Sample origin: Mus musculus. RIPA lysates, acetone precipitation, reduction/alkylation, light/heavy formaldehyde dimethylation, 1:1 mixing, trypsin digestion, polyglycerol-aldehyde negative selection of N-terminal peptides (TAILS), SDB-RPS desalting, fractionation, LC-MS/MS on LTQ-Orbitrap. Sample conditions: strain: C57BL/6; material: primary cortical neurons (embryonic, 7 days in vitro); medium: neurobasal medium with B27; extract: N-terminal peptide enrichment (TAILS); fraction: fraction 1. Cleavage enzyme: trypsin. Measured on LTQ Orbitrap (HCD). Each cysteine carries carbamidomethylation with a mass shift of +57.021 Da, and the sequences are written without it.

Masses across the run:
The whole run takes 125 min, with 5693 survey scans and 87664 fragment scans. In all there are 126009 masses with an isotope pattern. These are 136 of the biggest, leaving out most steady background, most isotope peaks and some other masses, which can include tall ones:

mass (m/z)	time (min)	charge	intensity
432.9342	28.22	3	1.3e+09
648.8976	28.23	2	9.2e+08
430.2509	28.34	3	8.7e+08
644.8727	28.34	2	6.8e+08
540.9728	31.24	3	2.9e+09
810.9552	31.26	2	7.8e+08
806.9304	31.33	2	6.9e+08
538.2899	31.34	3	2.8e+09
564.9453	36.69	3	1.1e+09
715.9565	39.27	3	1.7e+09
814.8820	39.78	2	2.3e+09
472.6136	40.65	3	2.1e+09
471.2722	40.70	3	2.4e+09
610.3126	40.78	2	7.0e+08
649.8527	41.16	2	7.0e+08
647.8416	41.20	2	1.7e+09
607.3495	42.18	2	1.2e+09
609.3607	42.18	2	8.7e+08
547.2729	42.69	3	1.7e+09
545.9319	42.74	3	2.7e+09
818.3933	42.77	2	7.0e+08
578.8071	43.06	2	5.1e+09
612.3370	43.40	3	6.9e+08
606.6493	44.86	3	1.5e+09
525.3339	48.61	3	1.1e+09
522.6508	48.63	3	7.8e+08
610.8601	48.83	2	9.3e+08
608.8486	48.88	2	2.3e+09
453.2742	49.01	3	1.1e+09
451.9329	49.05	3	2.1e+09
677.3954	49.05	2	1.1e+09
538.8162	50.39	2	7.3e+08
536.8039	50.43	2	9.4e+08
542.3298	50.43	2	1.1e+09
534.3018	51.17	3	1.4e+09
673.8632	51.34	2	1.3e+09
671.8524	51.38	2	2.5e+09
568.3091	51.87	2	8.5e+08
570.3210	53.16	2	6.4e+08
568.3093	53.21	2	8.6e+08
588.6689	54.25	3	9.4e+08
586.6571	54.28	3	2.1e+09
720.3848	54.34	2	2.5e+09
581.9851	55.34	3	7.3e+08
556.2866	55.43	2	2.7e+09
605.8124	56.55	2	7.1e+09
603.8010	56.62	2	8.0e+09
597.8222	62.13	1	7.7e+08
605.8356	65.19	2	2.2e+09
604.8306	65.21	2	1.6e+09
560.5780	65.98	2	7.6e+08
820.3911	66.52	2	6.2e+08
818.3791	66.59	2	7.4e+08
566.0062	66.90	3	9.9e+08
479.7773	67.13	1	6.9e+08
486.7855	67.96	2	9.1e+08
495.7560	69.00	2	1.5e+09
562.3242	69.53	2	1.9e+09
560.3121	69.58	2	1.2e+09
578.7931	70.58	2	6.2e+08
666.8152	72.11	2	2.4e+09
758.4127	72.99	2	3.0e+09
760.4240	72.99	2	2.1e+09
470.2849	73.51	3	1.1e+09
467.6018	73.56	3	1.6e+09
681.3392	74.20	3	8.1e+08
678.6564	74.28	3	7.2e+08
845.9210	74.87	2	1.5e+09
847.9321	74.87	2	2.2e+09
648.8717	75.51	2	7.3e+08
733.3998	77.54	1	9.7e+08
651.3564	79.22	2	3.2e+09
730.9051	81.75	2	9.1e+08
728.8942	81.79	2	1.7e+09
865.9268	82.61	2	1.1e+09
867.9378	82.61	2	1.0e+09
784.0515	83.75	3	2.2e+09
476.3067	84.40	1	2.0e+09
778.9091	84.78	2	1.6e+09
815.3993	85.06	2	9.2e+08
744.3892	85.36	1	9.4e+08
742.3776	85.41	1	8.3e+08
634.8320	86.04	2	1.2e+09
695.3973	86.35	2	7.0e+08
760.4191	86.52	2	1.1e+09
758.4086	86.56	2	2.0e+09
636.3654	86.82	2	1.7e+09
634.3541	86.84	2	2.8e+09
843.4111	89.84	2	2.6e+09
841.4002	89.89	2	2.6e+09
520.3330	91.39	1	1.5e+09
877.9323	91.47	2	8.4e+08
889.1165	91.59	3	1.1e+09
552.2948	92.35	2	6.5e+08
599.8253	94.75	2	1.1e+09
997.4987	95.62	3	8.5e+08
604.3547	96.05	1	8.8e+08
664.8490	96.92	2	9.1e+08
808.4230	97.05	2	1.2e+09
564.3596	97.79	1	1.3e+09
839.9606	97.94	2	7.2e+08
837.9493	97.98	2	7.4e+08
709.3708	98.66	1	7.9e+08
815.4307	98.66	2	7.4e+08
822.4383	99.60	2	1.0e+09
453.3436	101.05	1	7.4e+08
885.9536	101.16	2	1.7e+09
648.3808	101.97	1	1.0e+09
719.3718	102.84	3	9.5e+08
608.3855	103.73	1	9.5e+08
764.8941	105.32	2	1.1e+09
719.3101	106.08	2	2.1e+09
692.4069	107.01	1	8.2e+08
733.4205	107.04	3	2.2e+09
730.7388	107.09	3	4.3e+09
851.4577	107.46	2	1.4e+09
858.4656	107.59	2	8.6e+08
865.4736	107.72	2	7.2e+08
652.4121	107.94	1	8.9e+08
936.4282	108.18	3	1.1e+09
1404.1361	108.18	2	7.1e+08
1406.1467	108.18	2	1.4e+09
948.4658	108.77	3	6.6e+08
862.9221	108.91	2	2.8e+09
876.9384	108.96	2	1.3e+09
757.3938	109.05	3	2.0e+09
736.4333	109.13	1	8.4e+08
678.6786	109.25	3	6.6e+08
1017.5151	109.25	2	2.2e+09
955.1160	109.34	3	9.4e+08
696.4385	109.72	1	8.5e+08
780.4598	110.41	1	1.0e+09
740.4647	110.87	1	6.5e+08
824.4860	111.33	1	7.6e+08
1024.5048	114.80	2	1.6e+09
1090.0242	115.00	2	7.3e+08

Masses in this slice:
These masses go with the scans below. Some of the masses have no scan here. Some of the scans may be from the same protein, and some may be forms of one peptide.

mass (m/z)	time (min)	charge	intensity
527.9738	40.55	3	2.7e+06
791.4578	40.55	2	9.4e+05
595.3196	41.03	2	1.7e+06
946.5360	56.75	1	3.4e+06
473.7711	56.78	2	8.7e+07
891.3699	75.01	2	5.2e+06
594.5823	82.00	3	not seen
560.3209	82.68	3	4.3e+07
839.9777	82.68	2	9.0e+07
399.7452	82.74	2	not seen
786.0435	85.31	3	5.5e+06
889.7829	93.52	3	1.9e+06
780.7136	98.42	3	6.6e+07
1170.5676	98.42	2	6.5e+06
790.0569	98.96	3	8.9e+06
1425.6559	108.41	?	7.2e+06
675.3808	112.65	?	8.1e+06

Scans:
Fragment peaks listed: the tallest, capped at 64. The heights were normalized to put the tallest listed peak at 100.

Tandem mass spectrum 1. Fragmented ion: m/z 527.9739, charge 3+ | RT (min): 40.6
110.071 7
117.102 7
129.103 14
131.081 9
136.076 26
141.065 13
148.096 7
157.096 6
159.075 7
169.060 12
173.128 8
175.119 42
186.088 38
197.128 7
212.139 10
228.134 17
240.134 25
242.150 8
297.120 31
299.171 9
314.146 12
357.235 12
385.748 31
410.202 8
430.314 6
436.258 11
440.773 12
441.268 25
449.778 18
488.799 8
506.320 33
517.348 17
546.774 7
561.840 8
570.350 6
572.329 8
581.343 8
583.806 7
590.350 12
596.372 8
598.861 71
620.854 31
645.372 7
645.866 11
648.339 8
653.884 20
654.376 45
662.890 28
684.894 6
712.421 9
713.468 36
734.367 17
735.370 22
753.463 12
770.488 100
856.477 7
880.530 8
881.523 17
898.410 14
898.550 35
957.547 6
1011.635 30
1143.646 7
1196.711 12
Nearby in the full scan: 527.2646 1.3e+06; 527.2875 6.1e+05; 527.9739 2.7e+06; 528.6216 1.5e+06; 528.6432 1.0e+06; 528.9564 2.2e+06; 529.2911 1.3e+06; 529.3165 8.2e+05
Sequence: GTVQGQLQGPVSK(+28.03)VR
How sure: good, 90%
Protein: Acylphosphatase-1 (Acyp1, P56376)
Explained peaks: [(175.119, "y1"), (430.314, "y3"), (517.348, "y4"), (713.468, "y6"), (357.235, "y6++"), (770.488, "y7"), (385.748, "y7++"), (898.550, "y8"), (449.778, "y8++"), (1011.635, "y9"), (506.320, "y9++"), (570.350, "y10++"), (1196.711, "y11"), (598.861, "y11++"), (662.890, "y12++"), (712.421, "y13++"), (159.075, "b2"), (753.463, "y7-NH3"), (880.530, "y8-H2O"), (881.523, "y8-NH3"), (440.773, "y8-H2O++"), (441.268, "y8-NH3++"), (561.840, "y10-NH3++"), (590.350, "y11-NH3++"), (653.884, "y12-H2O++"), (654.376, "y12-NH3++"), (141.065, "b2-H2O"), (240.134, "b3-H2O"), (645.866, "b13-H2O++"), (131.081, "a2"), (186.088, "int(QG)"), (197.128, "int(PV)"), (228.134, "int(VQ)"), (242.150, "int(QL)"), (299.171, "int(GQL)"), (314.146, "int(QGQ)")]

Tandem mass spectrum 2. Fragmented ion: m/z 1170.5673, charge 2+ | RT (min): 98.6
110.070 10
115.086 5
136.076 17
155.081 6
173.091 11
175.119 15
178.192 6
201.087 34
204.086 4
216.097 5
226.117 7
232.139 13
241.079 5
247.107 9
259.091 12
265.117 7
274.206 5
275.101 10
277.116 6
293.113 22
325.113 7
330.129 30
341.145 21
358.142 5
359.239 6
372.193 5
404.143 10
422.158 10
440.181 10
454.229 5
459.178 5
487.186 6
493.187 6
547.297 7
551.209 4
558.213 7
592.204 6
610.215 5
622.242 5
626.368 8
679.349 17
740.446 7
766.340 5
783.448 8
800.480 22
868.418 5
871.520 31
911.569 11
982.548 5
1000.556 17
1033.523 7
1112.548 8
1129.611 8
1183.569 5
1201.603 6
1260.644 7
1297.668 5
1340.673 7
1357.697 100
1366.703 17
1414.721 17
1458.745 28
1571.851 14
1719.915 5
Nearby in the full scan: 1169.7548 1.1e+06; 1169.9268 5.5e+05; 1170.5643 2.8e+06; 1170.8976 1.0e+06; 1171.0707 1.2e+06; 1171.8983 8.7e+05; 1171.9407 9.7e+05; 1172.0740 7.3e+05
Sequence: AEEYEFLTPMEEAPK(+28.03)GMLAR
How sure: good, 85%
Protein: Rho GDP-dissociation inhibitor 1 (Arhgdia, Q99PT1)
Explained peaks: [(175.119, "y1"), (359.239, "y3"), (547.297, "y5"), (800.480, "y7"), (871.520, "y8"), (1000.556, "y9"), (1129.611, "y10"), (1260.644, "y11"), (1357.697, "y12"), (679.349, "y12++"), (1458.745, "y13"), (1571.851, "y14"), (201.087, "b2"), (330.129, "b3"), (493.187, "b4"), (622.242, "b5"), (783.448, "y7-NH3"), (982.548, "y9-H2O"), (1340.673, "y12-NH3"), (173.091, "a2"), (259.091, "int(EE)"), (265.117, "int(EY-CO)"), (275.101, "int(EY-H2O)"), (277.116, "int(EF)"), (293.113, "int(EY)"), (358.142, "int(PME)"), (404.143, "int(EEY-H2O)"), (422.158, "int(EEY)"), (440.181, "int(YEF)"), (487.186, "int(PMEE)"), (626.368, "int(PK(+28.03)GMLA)"), (136.076, "immonium Y")]

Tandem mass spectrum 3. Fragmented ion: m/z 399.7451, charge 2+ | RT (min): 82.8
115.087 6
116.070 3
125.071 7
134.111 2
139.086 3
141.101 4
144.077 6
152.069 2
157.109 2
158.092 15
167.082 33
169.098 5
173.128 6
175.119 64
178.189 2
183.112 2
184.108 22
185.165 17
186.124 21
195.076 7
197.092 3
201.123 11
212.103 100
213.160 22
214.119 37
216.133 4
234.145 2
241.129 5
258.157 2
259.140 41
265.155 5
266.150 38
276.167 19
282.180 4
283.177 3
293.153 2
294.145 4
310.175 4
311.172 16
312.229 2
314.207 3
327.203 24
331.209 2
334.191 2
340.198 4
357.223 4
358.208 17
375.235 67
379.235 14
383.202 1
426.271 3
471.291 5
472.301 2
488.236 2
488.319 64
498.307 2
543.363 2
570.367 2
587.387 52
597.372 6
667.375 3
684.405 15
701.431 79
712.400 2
Sequence: PNVIVTR
How sure: firm, 99%
Protein: Rho GDP-dissociation inhibitor 1 (Arhgdia, Q99PT1)
Explained peaks: [(175.119, "y1"), (276.167, "y2"), (375.235, "y3"), (488.319, "y4"), (587.387, "y5"), (701.431, "y6"), (212.103, "b2"), (311.172, "b3"), (157.109, "y1-H2O"), (158.092, "y1-NH3"), (258.157, "y2-H2O"), (259.140, "y2-NH3"), (357.223, "y3-H2O"), (358.208, "y3-NH3"), (471.291, "y4-NH3"), (570.367, "y5-NH3"), (684.405, "y6-NH3"), (195.076, "b2-NH3"), (294.145, "b3-NH3"), (184.108, "a2"), (283.177, "a3"), (173.128, "int(VT-CO)"), (183.112, "int(VT-H2O)"), (185.165, "int(VI-CO)"), (186.124, "int(NV-CO)"), (201.123, "int(VT)"), (213.160, "int(VI)"), (214.119, "int(NV)"), (312.229, "int(VIV)"), (314.207, "int(IVT)"), (327.203, "int(NVI)"), (426.271, "int(NVIV)")]

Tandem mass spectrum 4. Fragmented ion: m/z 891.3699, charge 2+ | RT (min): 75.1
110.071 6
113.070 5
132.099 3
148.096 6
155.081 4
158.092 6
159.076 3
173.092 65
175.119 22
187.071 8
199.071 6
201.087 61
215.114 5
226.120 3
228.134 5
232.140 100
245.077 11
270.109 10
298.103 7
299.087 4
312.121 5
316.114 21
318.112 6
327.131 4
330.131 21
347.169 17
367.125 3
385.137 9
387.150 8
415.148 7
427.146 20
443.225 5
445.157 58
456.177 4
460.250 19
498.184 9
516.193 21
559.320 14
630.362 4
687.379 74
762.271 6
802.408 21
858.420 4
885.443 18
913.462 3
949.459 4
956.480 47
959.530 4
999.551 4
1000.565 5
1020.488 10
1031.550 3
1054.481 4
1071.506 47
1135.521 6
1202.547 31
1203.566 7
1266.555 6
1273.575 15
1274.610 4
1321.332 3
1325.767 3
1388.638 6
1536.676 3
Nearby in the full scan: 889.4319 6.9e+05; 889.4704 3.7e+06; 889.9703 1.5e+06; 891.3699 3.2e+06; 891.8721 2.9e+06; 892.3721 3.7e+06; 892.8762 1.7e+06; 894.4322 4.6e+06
Sequence: no confident match

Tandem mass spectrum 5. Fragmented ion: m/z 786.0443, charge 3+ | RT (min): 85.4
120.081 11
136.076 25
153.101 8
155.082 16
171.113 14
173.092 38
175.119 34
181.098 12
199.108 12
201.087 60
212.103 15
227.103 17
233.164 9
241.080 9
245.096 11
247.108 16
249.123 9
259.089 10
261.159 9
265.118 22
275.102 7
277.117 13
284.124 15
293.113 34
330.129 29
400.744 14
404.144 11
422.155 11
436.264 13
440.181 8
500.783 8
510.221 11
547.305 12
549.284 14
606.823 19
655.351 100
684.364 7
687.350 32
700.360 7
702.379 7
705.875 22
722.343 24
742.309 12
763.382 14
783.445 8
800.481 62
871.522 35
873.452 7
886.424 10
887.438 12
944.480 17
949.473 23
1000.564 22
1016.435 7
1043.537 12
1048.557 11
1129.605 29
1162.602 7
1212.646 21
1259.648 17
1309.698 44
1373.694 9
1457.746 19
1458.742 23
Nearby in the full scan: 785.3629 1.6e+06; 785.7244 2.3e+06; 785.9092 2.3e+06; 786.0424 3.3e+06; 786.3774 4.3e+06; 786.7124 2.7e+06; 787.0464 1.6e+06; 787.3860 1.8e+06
Sequence: AEEYEFLTPM(+15.99)EEAPK(+28.03)GMLAR
How sure: tentative, 40%
Protein: Rho GDP-dissociation inhibitor 1 (Arhgdia, Q99PT1), if the peptide is right
Explained peaks: [(175.119, "y1"), (547.305, "y5"), (800.481, "y7"), (400.744, "y7++"), (871.522, "y8"), (436.264, "y8++"), (1000.564, "y9"), (500.783, "y9++"), (1129.605, "y10"), (1373.694, "y12"), (687.350, "y12++"), (201.087, "b2"), (330.129, "b3"), (1212.646, "y11-CH4SO"), (1309.698, "y12-CH4SO"), (655.351, "y12-CH4SO++"), (173.092, "a2"), (404.144, "int(EEY-H2O)"), (422.155, "int(EEY)"), (440.181, "int(YEF)"), (120.081, "immonium F"), (136.076, "immonium Y")]

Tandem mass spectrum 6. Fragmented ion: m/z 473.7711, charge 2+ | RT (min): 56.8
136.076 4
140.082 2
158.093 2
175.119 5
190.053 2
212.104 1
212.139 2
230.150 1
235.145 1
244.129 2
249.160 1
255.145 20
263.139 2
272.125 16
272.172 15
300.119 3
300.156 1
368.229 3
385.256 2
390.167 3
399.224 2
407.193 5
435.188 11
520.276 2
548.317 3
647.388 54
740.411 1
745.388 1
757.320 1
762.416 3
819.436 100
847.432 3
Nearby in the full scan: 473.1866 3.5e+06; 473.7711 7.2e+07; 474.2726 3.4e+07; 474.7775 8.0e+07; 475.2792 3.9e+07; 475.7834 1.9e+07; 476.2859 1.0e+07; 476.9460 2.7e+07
Sequence: (+28.03)-VGDVYIPR
How sure: good, 90%
Protein: Serine/arginine-rich splicing factor 2 (Srsf2, Q62093)
Explained peaks: [(175.119, "y1"), (272.172, "y2"), (385.256, "y3"), (548.317, "y4"), (647.388, "y5"), (762.416, "y6"), (819.436, "y7"), (300.156, "b3"), (399.224, "b4"), (158.093, "y1-NH3"), (255.145, "y2-NH3"), (368.229, "y3-NH3"), (745.388, "y6-NH3"), (235.145, "int(VY-CO)"), (263.139, "int(VY)"), (272.125, "int(GDV)"), (435.188, "int(GDVY)"), (136.076, "immonium Y")]

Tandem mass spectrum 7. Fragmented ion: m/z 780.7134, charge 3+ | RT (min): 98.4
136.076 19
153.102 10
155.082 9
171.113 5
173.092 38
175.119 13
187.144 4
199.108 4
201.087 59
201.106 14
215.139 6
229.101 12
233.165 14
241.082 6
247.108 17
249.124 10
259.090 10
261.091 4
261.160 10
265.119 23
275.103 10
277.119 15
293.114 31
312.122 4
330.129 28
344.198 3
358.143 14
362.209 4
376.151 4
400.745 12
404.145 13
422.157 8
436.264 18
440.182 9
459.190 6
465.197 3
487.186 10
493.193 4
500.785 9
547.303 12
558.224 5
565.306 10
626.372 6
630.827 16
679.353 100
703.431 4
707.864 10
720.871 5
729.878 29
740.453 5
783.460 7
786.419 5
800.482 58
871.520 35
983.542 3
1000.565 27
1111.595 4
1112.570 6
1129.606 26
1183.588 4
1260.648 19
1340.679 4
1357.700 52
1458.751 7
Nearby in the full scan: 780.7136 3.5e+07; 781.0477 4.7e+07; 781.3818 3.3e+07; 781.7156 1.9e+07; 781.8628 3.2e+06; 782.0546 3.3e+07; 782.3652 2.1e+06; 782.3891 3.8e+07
Same neutral mass as scan 2, at another charge and at about the same time. The peaks in common include that scan's y7, y8, y9, y10, y11, y12, y12++ and y13.
Sequence: AEEYEFLTPMEEAPK(+28.03)GMLAR
How sure: good, 90%
Protein: Rho GDP-dissociation inhibitor 1 (Arhgdia, Q99PT1)
Explained peaks: [(175.119, "y1"), (547.303, "y5"), (703.431, "y6"), (800.482, "y7"), (400.745, "y7++"), (871.520, "y8"), (436.264, "y8++"), (1000.565, "y9"), (500.785, "y9++"), (1129.606, "y10"), (565.306, "y10++"), (1260.648, "y11"), (630.827, "y11++"), (1357.700, "y12"), (679.353, "y12++"), (1458.751, "y13"), (729.878, "y13++"), (786.419, "y14++"), (201.087, "b2"), (330.129, "b3"), (493.193, "b4"), (783.460, "y7-NH3"), (983.542, "y9-NH3"), (1111.595, "y10-H2O"), (1112.570, "y10-NH3"), (1340.679, "y12-NH3"), (720.871, "y13-H2O++"), (312.122, "b3-H2O"), (173.092, "a2"), (465.197, "a4"), (171.113, "int(TP-CO)"), (187.144, "int(LT-CO)"), (199.108, "int(TP)"), (201.106, "int(PM-CO)"), (215.139, "int(LT)"), (229.101, "int(PM)"), (233.165, "int(FL-CO)"), (249.124, "int(EF-CO)"), (261.091, "int(ME)"), (261.160, "int(FL)"), (265.119, "int(EY-CO)"), (275.103, "int(EY-H2O)"), (277.119, "int(EF)"), (293.114, "int(EY)"), (344.198, "int(FLT-H2O)"), (358.143, "int(PME)"), (362.209, "int(FLT)"), (404.145, "int(EEY-H2O)"), (422.157, "int(EEY)"), (440.182, "int(YEF)"), (459.190, "int(TPME)"), (487.186, "int(PMEE)"), (558.224, "int(PMEEA)"), (626.372, "int(PK(+28.03)GMLA)"), (136.076, "immonium Y")]

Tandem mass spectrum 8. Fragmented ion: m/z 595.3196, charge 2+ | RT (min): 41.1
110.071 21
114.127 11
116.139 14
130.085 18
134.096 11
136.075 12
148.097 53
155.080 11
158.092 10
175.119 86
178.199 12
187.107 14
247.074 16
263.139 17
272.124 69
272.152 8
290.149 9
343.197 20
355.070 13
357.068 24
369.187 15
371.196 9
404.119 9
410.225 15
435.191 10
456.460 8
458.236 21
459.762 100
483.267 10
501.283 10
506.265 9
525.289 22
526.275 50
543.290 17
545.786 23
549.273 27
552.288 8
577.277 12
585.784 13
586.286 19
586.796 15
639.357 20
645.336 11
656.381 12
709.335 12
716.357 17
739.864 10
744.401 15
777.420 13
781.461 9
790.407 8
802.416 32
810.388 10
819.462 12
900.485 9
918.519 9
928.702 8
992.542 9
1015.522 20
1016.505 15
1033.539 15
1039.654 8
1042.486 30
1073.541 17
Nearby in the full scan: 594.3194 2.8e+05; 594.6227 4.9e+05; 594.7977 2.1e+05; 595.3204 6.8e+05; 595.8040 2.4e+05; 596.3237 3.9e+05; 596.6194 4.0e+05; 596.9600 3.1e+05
Sequence: VGDVYIPRDR
How sure: firm, 99%
Protein: Serine/arginine-rich splicing factor 2 (Srsf2, Q62093)
Explained peaks: [(175.119, "y1"), (290.149, "y2"), (543.290, "y4"), (656.381, "y5"), (819.462, "y6"), (410.225, "y6++"), (918.519, "y7"), (459.762, "y7++"), (1033.539, "y8"), (545.786, "y9++"), (272.124, "b3"), (371.196, "b4"), (744.401, "b7"), (900.485, "b8"), (1015.522, "b9"), (158.092, "y1-NH3"), (525.289, "y4-H2O"), (526.275, "y4-NH3"), (639.357, "y5-NH3"), (802.416, "y6-NH3"), (1016.505, "y8-NH3"), (1073.541, "y9-NH3"), (343.197, "a4"), (586.796, "prec-NH3++"), (263.139, "int(VY)"), (369.187, "int(PRD)"), (435.191, "int(GDVY)"), (136.075, "immonium Y")]

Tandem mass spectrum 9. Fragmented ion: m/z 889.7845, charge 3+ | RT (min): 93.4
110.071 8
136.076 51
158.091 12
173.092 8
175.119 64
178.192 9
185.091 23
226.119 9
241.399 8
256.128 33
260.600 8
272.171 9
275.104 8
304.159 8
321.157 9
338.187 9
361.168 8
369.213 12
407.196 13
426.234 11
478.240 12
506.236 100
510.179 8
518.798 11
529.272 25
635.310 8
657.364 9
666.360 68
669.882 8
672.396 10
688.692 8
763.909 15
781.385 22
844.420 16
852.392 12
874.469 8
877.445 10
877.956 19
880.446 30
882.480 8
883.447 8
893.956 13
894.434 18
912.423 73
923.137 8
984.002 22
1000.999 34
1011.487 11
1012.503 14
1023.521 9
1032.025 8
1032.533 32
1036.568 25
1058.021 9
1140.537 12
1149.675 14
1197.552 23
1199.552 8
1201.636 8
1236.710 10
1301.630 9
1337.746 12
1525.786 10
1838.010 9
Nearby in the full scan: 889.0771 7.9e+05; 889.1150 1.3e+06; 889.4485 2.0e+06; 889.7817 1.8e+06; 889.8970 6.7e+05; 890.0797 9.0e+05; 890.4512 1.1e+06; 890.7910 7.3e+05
Sequence: SYGR(+28.03)PPPDVEGM(+15.99)TSLK(+28.03)VDNLTYR
How sure: speculative, 30%
Protein: Serine/arginine-rich splicing factor 2 (Srsf2, Q62093), if the peptide is right
Explained peaks: [(175.119, "y1"), (338.187, "y2"), (666.360, "y5"), (781.385, "y6"), (880.446, "y7"), (1036.568, "y8"), (518.798, "y8++"), (1149.675, "y9"), (1236.710, "y10"), (1337.746, "y11"), (158.091, "y1-NH3"), (321.157, "y2-NH3"), (407.196, "int(PPPD)"), (635.310, "int(PPPDVE)"), (136.076, "immonium Y")]

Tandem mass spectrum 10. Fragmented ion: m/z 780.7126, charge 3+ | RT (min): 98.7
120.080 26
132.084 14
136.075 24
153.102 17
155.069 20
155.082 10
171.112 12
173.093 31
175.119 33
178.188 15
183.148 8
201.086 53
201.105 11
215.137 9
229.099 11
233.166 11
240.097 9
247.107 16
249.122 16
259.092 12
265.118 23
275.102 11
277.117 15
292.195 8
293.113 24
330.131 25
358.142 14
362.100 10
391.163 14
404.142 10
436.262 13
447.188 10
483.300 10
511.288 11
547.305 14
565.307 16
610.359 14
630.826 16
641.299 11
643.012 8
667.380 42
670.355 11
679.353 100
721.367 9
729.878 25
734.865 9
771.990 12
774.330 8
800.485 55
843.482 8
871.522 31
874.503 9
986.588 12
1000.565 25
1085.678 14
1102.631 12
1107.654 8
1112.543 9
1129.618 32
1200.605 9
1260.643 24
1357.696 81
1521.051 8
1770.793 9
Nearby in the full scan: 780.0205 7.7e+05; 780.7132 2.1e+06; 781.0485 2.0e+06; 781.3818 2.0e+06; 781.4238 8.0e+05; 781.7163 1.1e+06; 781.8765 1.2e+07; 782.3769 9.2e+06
The same precursor as scan 7 and at about the same time. The peaks in common include scan 7's y9, y10, y10++, y11, y11++, y12, y12++ and y13++.
Sequence: AEEYEFLTPMEEAPK(+28.03)GMLAR
How sure: good, 85%
Protein: Rho GDP-dissociation inhibitor 1 (Arhgdia, Q99PT1)
Explained peaks: [(175.119, "y1"), (547.305, "y5"), (800.485, "y7"), (871.522, "y8"), (436.262, "y8++"), (1000.565, "y9"), (1129.618, "y10"), (565.307, "y10++"), (1260.643, "y11"), (630.826, "y11++"), (1357.696, "y12"), (679.353, "y12++"), (729.878, "y13++"), (201.086, "b2"), (330.131, "b3"), (670.355, "y12-H2O++"), (721.367, "y13-NH3++"), (173.093, "a2"), (201.105, "int(PM-CO)"), (215.137, "int(LT)"), (229.099, "int(PM)"), (249.122, "int(EF-CO)"), (259.092, "int(EE)"), (265.118, "int(EY-CO)"), (275.102, "int(EY-H2O)"), (277.117, "int(EF)"), (293.113, "int(EY)"), (358.142, "int(PME)"), (120.080, "immonium F"), (136.075, "immonium Y")]

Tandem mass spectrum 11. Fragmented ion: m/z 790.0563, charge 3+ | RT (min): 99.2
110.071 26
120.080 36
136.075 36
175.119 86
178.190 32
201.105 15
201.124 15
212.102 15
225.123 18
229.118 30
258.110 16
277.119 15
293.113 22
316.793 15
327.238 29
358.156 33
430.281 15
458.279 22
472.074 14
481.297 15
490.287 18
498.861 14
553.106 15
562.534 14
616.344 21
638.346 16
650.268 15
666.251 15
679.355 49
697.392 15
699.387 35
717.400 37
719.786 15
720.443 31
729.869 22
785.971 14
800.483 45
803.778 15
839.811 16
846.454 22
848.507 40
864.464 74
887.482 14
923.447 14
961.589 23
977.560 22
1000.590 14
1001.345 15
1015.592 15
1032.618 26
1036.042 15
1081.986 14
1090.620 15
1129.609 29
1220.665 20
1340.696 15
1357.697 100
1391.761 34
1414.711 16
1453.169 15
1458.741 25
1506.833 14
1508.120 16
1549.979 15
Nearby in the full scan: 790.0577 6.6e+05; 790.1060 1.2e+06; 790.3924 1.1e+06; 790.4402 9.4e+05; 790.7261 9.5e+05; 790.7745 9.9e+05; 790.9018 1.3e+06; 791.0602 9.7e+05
Sequence: (+28.03)-AEEYEFLTPMEEAPK(+28.03)GMLAR
How sure: tentative, 40%
Protein: Rho GDP-dissociation inhibitor 1 (Arhgdia, Q99PT1), if the peptide is right
Explained peaks: [(175.119, "y1"), (490.287, "y4"), (800.483, "y7"), (1129.609, "y10"), (1357.697, "y12"), (679.355, "y12++"), (1458.741, "y13"), (729.869, "y13++"), (229.118, "b2"), (358.156, "b3"), (650.268, "b5"), (201.124, "a2"), (458.279, "int(K(+28.03)GML)"), (120.080, "immonium F"), (136.075, "immonium Y")]

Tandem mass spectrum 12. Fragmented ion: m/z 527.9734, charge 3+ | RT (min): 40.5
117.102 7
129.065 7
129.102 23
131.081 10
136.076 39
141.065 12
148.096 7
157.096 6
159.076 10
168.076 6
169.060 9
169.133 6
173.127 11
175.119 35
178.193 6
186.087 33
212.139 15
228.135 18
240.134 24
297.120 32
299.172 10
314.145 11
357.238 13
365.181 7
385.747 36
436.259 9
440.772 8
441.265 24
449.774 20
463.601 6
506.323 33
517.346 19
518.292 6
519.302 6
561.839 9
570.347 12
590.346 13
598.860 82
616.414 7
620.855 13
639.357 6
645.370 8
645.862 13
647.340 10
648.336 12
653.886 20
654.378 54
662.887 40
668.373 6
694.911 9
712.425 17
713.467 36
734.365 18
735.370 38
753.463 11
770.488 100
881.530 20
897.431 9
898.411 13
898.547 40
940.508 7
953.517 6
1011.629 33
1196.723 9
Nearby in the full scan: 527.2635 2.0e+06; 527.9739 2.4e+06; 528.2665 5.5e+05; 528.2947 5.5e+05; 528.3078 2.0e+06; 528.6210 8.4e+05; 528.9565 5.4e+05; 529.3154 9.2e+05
Same precursor as scan 1 and at about the same time. Shared peaks include that scan's y8++, y9, y9++, y10++, y11, y11++, y12++ and y13++.
Sequence: GTVQGQLQGPVSK(+28.03)VR
How sure: good, 85%
Protein: Acylphosphatase-1 (Acyp1, P56376)
Explained peaks: [(175.119, "y1"), (517.346, "y4"), (616.414, "y5"), (713.467, "y6"), (357.238, "y6++"), (770.488, "y7"), (385.747, "y7++"), (898.547, "y8"), (449.774, "y8++"), (1011.629, "y9"), (506.323, "y9++"), (570.347, "y10++"), (1196.723, "y11"), (598.860, "y11++"), (662.887, "y12++"), (712.425, "y13++"), (159.076, "b2"), (753.463, "y7-NH3"), (881.530, "y8-NH3"), (440.772, "y8-H2O++"), (441.265, "y8-NH3++"), (561.839, "y10-NH3++"), (590.346, "y11-NH3++"), (653.886, "y12-H2O++"), (654.378, "y12-NH3++"), (141.065, "b2-H2O"), (240.134, "b3-H2O"), (645.862, "b13-H2O++"), (131.081, "a2"), (186.087, "int(QG)"), (228.135, "int(VQ)"), (299.172, "int(GQL)"), (314.145, "int(QGQ)")]

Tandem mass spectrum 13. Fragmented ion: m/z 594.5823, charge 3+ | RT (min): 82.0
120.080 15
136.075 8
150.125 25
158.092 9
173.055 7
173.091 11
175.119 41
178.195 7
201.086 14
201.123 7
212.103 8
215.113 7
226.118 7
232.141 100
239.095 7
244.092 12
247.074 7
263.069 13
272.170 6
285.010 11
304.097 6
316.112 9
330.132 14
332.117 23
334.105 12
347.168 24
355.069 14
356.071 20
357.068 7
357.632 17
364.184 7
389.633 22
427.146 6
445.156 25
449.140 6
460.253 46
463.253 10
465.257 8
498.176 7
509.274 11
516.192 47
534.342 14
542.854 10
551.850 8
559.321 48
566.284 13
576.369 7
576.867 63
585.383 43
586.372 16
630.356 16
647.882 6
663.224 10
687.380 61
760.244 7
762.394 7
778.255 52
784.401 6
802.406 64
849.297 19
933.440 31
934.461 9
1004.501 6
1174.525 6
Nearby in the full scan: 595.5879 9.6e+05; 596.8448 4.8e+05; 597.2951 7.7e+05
Sequence: no reliable match

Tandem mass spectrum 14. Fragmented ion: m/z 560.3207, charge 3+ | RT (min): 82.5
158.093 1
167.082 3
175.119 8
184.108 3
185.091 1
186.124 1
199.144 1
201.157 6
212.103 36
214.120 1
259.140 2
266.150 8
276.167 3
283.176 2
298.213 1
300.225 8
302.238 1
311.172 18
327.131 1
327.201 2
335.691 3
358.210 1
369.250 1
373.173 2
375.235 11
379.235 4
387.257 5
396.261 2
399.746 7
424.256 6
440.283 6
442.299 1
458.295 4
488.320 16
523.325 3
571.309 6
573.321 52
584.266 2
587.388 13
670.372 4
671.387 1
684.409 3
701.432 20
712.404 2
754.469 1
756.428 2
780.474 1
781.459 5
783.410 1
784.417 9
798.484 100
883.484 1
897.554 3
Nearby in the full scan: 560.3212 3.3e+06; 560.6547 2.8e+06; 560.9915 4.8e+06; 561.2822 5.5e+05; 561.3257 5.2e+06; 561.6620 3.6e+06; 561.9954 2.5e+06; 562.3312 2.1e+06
Compared with scan 3, the neutral mass is about 880.46 Da heavier. Shared peaks include scan 3's y1, y2, y3, y4, y5 and y6.
Sequence: (+28.03)-VAVSADPNVPNVIVTR
How sure: good, 90%
Protein: Rho GDP-dissociation inhibitor 1 (Arhgdia, Q99PT1)
Explained peaks: [(175.119, "y1"), (276.167, "y2"), (375.235, "y3"), (488.320, "y4"), (587.388, "y5"), (701.432, "y6"), (798.484, "y7"), (399.746, "y7++"), (897.554, "y8"), (199.144, "b2"), (298.213, "b3"), (571.309, "b6"), (158.093, "y1-NH3"), (259.140, "y2-NH3"), (358.210, "y3-NH3"), (684.409, "y6-NH3"), (780.474, "y7-H2O"), (781.459, "y7-NH3"), (184.108, "int(PN-CO)"), (186.124, "int(NV-CO)"), (212.103, "int(PN)"), (214.120, "int(NV)"), (311.172, "int(PNV)"), (327.131, "int(DPN)"), (327.201, "int(NVI)"), (373.173, "int(VSAD)"), (424.256, "int(PNVI)"), (523.325, "int(PNVIV)")]

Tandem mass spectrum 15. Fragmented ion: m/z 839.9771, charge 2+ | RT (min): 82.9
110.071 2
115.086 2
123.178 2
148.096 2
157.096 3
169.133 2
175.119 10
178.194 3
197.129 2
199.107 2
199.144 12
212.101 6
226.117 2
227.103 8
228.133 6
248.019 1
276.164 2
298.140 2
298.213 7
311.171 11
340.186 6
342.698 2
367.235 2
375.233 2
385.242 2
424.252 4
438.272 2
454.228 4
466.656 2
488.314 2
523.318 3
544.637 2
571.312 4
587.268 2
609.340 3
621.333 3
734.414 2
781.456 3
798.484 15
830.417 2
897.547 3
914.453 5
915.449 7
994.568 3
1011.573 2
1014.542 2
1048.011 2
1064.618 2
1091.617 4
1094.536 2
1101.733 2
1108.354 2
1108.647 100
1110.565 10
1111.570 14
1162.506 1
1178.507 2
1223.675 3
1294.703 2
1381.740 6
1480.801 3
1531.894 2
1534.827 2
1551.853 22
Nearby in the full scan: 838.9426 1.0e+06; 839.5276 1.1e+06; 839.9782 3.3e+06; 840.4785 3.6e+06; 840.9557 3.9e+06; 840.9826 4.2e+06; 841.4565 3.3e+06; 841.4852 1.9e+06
Same neutral mass as scan 14, at another charge and at about the same time. Shared peaks include scan 14's b3, b6, y1, y2, y3, y4, y7 and y8.
Sequence: (+28.03)-VAVSADPNVPNVIVTR
How sure: good, 90%
Protein: Rho GDP-dissociation inhibitor 1 (Arhgdia, Q99PT1)
Explained peaks: [(175.119, "y1"), (276.164, "y2"), (375.233, "y3"), (488.314, "y4"), (798.484, "y7"), (897.547, "y8"), (1108.647, "y10"), (1223.675, "y11"), (1294.703, "y12"), (1381.740, "y13"), (1480.801, "y14"), (1551.853, "y15"), (199.144, "b2"), (298.213, "b3"), (385.242, "b4"), (571.312, "b6"), (781.456, "y7-NH3"), (994.568, "y9-NH3"), (1091.617, "y10-NH3"), (1534.827, "y15-NH3"), (367.235, "b4-H2O"), (438.272, "b5-H2O"), (169.133, "int(VP-CO)"), (197.129, "int(VP)"), (212.101, "int(PN)"), (311.171, "int(PNV)"), (424.252, "int(PNVI)"), (621.333, "int(PNVPNV)")]

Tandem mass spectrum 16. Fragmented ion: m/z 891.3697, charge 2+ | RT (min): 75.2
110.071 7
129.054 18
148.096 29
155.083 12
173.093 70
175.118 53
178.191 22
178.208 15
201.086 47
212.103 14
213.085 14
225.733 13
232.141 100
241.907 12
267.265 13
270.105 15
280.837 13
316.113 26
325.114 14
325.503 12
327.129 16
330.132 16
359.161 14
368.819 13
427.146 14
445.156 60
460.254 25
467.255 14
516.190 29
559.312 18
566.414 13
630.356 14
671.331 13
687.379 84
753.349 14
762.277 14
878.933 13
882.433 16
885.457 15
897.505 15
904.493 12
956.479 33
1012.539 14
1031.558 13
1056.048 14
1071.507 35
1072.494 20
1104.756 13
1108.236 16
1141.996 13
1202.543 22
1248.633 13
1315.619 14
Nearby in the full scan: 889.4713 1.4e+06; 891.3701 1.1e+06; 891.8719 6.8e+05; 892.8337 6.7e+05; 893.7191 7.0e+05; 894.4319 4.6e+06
Sequence: no confident match

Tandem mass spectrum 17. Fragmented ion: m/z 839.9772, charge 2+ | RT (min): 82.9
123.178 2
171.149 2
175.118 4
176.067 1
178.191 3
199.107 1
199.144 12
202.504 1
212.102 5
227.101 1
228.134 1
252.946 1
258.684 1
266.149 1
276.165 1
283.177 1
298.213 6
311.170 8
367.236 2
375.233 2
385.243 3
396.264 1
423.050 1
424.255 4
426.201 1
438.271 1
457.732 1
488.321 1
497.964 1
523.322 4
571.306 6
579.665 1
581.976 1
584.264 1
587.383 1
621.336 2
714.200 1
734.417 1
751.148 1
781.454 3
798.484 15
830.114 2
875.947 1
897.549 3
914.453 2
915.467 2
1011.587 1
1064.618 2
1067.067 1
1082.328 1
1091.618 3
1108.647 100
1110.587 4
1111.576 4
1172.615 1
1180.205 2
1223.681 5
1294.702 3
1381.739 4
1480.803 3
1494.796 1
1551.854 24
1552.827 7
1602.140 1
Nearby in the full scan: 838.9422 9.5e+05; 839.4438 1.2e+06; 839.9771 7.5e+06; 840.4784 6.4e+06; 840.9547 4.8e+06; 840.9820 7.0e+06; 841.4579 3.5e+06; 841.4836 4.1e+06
The same precursor as scan 15 and at about the same time. Shared peaks include scan 15's y7, y8, y10, y11, y12, y13, y14 and y15.
Sequence: (+28.03)-VAVSADPNVPNVIVTR
How sure: good, 90%
Protein: Rho GDP-dissociation inhibitor 1 (Arhgdia, Q99PT1)
Explained peaks: [(175.118, "y1"), (276.165, "y2"), (375.233, "y3"), (488.321, "y4"), (587.383, "y5"), (798.484, "y7"), (897.549, "y8"), (1011.587, "y9"), (1108.647, "y10"), (1223.681, "y11"), (1294.702, "y12"), (1381.739, "y13"), (1480.803, "y14"), (1551.854, "y15"), (199.144, "b2"), (298.213, "b3"), (385.243, "b4"), (571.306, "b6"), (781.454, "y7-NH3"), (1091.618, "y10-NH3"), (367.236, "b4-H2O"), (438.271, "b5-H2O"), (171.149, "a2"), (212.102, "int(PN)"), (311.170, "int(PNV)"), (424.255, "int(PNVI)"), (523.322, "int(PNVIV)"), (621.336, "int(PNVPNV)")]

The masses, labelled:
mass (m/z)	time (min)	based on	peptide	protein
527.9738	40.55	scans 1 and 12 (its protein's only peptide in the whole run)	GTVQGQLQGPVSK(+28.03)VR	Acyp1 (rests on one peptide)
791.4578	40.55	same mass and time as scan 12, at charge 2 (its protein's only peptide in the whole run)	GTVQGQLQGPVSK(+28.03)VR	Acyp1 (rests on one peptide)
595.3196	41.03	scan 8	VGDVYIPRDR	Srsf2
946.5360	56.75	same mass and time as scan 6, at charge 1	(+28.03)-VGDVYIPR	Srsf2
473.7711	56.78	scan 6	(+28.03)-VGDVYIPR	Srsf2
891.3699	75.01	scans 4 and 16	unlabelled	-
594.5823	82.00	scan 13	unlabelled	-
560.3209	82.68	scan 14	(+28.03)-VAVSADPNVPNVIVTR	Arhgdia
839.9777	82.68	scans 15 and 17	(+28.03)-VAVSADPNVPNVIVTR	Arhgdia
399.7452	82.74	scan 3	PNVIVTR	Arhgdia
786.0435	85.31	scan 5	AEEYEFLTPM(+15.99)EEAPK(+28.03)GMLAR (only a guess)	Arhgdia, if the peptide is right
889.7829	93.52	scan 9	SYGR(+28.03)PPPDVEGM(+15.99)TSLK(+28.03)VDNLTYR (only a guess)	Srsf2, if the peptide is right
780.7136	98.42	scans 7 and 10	AEEYEFLTPMEEAPK(+28.03)GMLAR	Arhgdia
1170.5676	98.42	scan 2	AEEYEFLTPMEEAPK(+28.03)GMLAR	Arhgdia
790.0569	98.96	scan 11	(+28.03)-AEEYEFLTPMEEAPK(+28.03)GMLAR (only a guess)	Arhgdia, if the peptide is right
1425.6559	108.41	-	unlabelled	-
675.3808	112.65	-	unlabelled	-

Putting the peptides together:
- Scans 2, 3, 7, 10, 14, 15 and 17: 3 peptides of Rho GDP-dissociation inhibitor 1 (Arhgdia, Q99PT1). These scans cover residues 59-74 and 153-172 of its 204 residues. Scans 5 and 11 may belong here too.
- Scans 6 and 8: 2 peptides of Serine/arginine-rich splicing factor 2 (Srsf2, Q62093). These scans cover residues 40-49 of its 221 residues. Scan 9 may belong here too.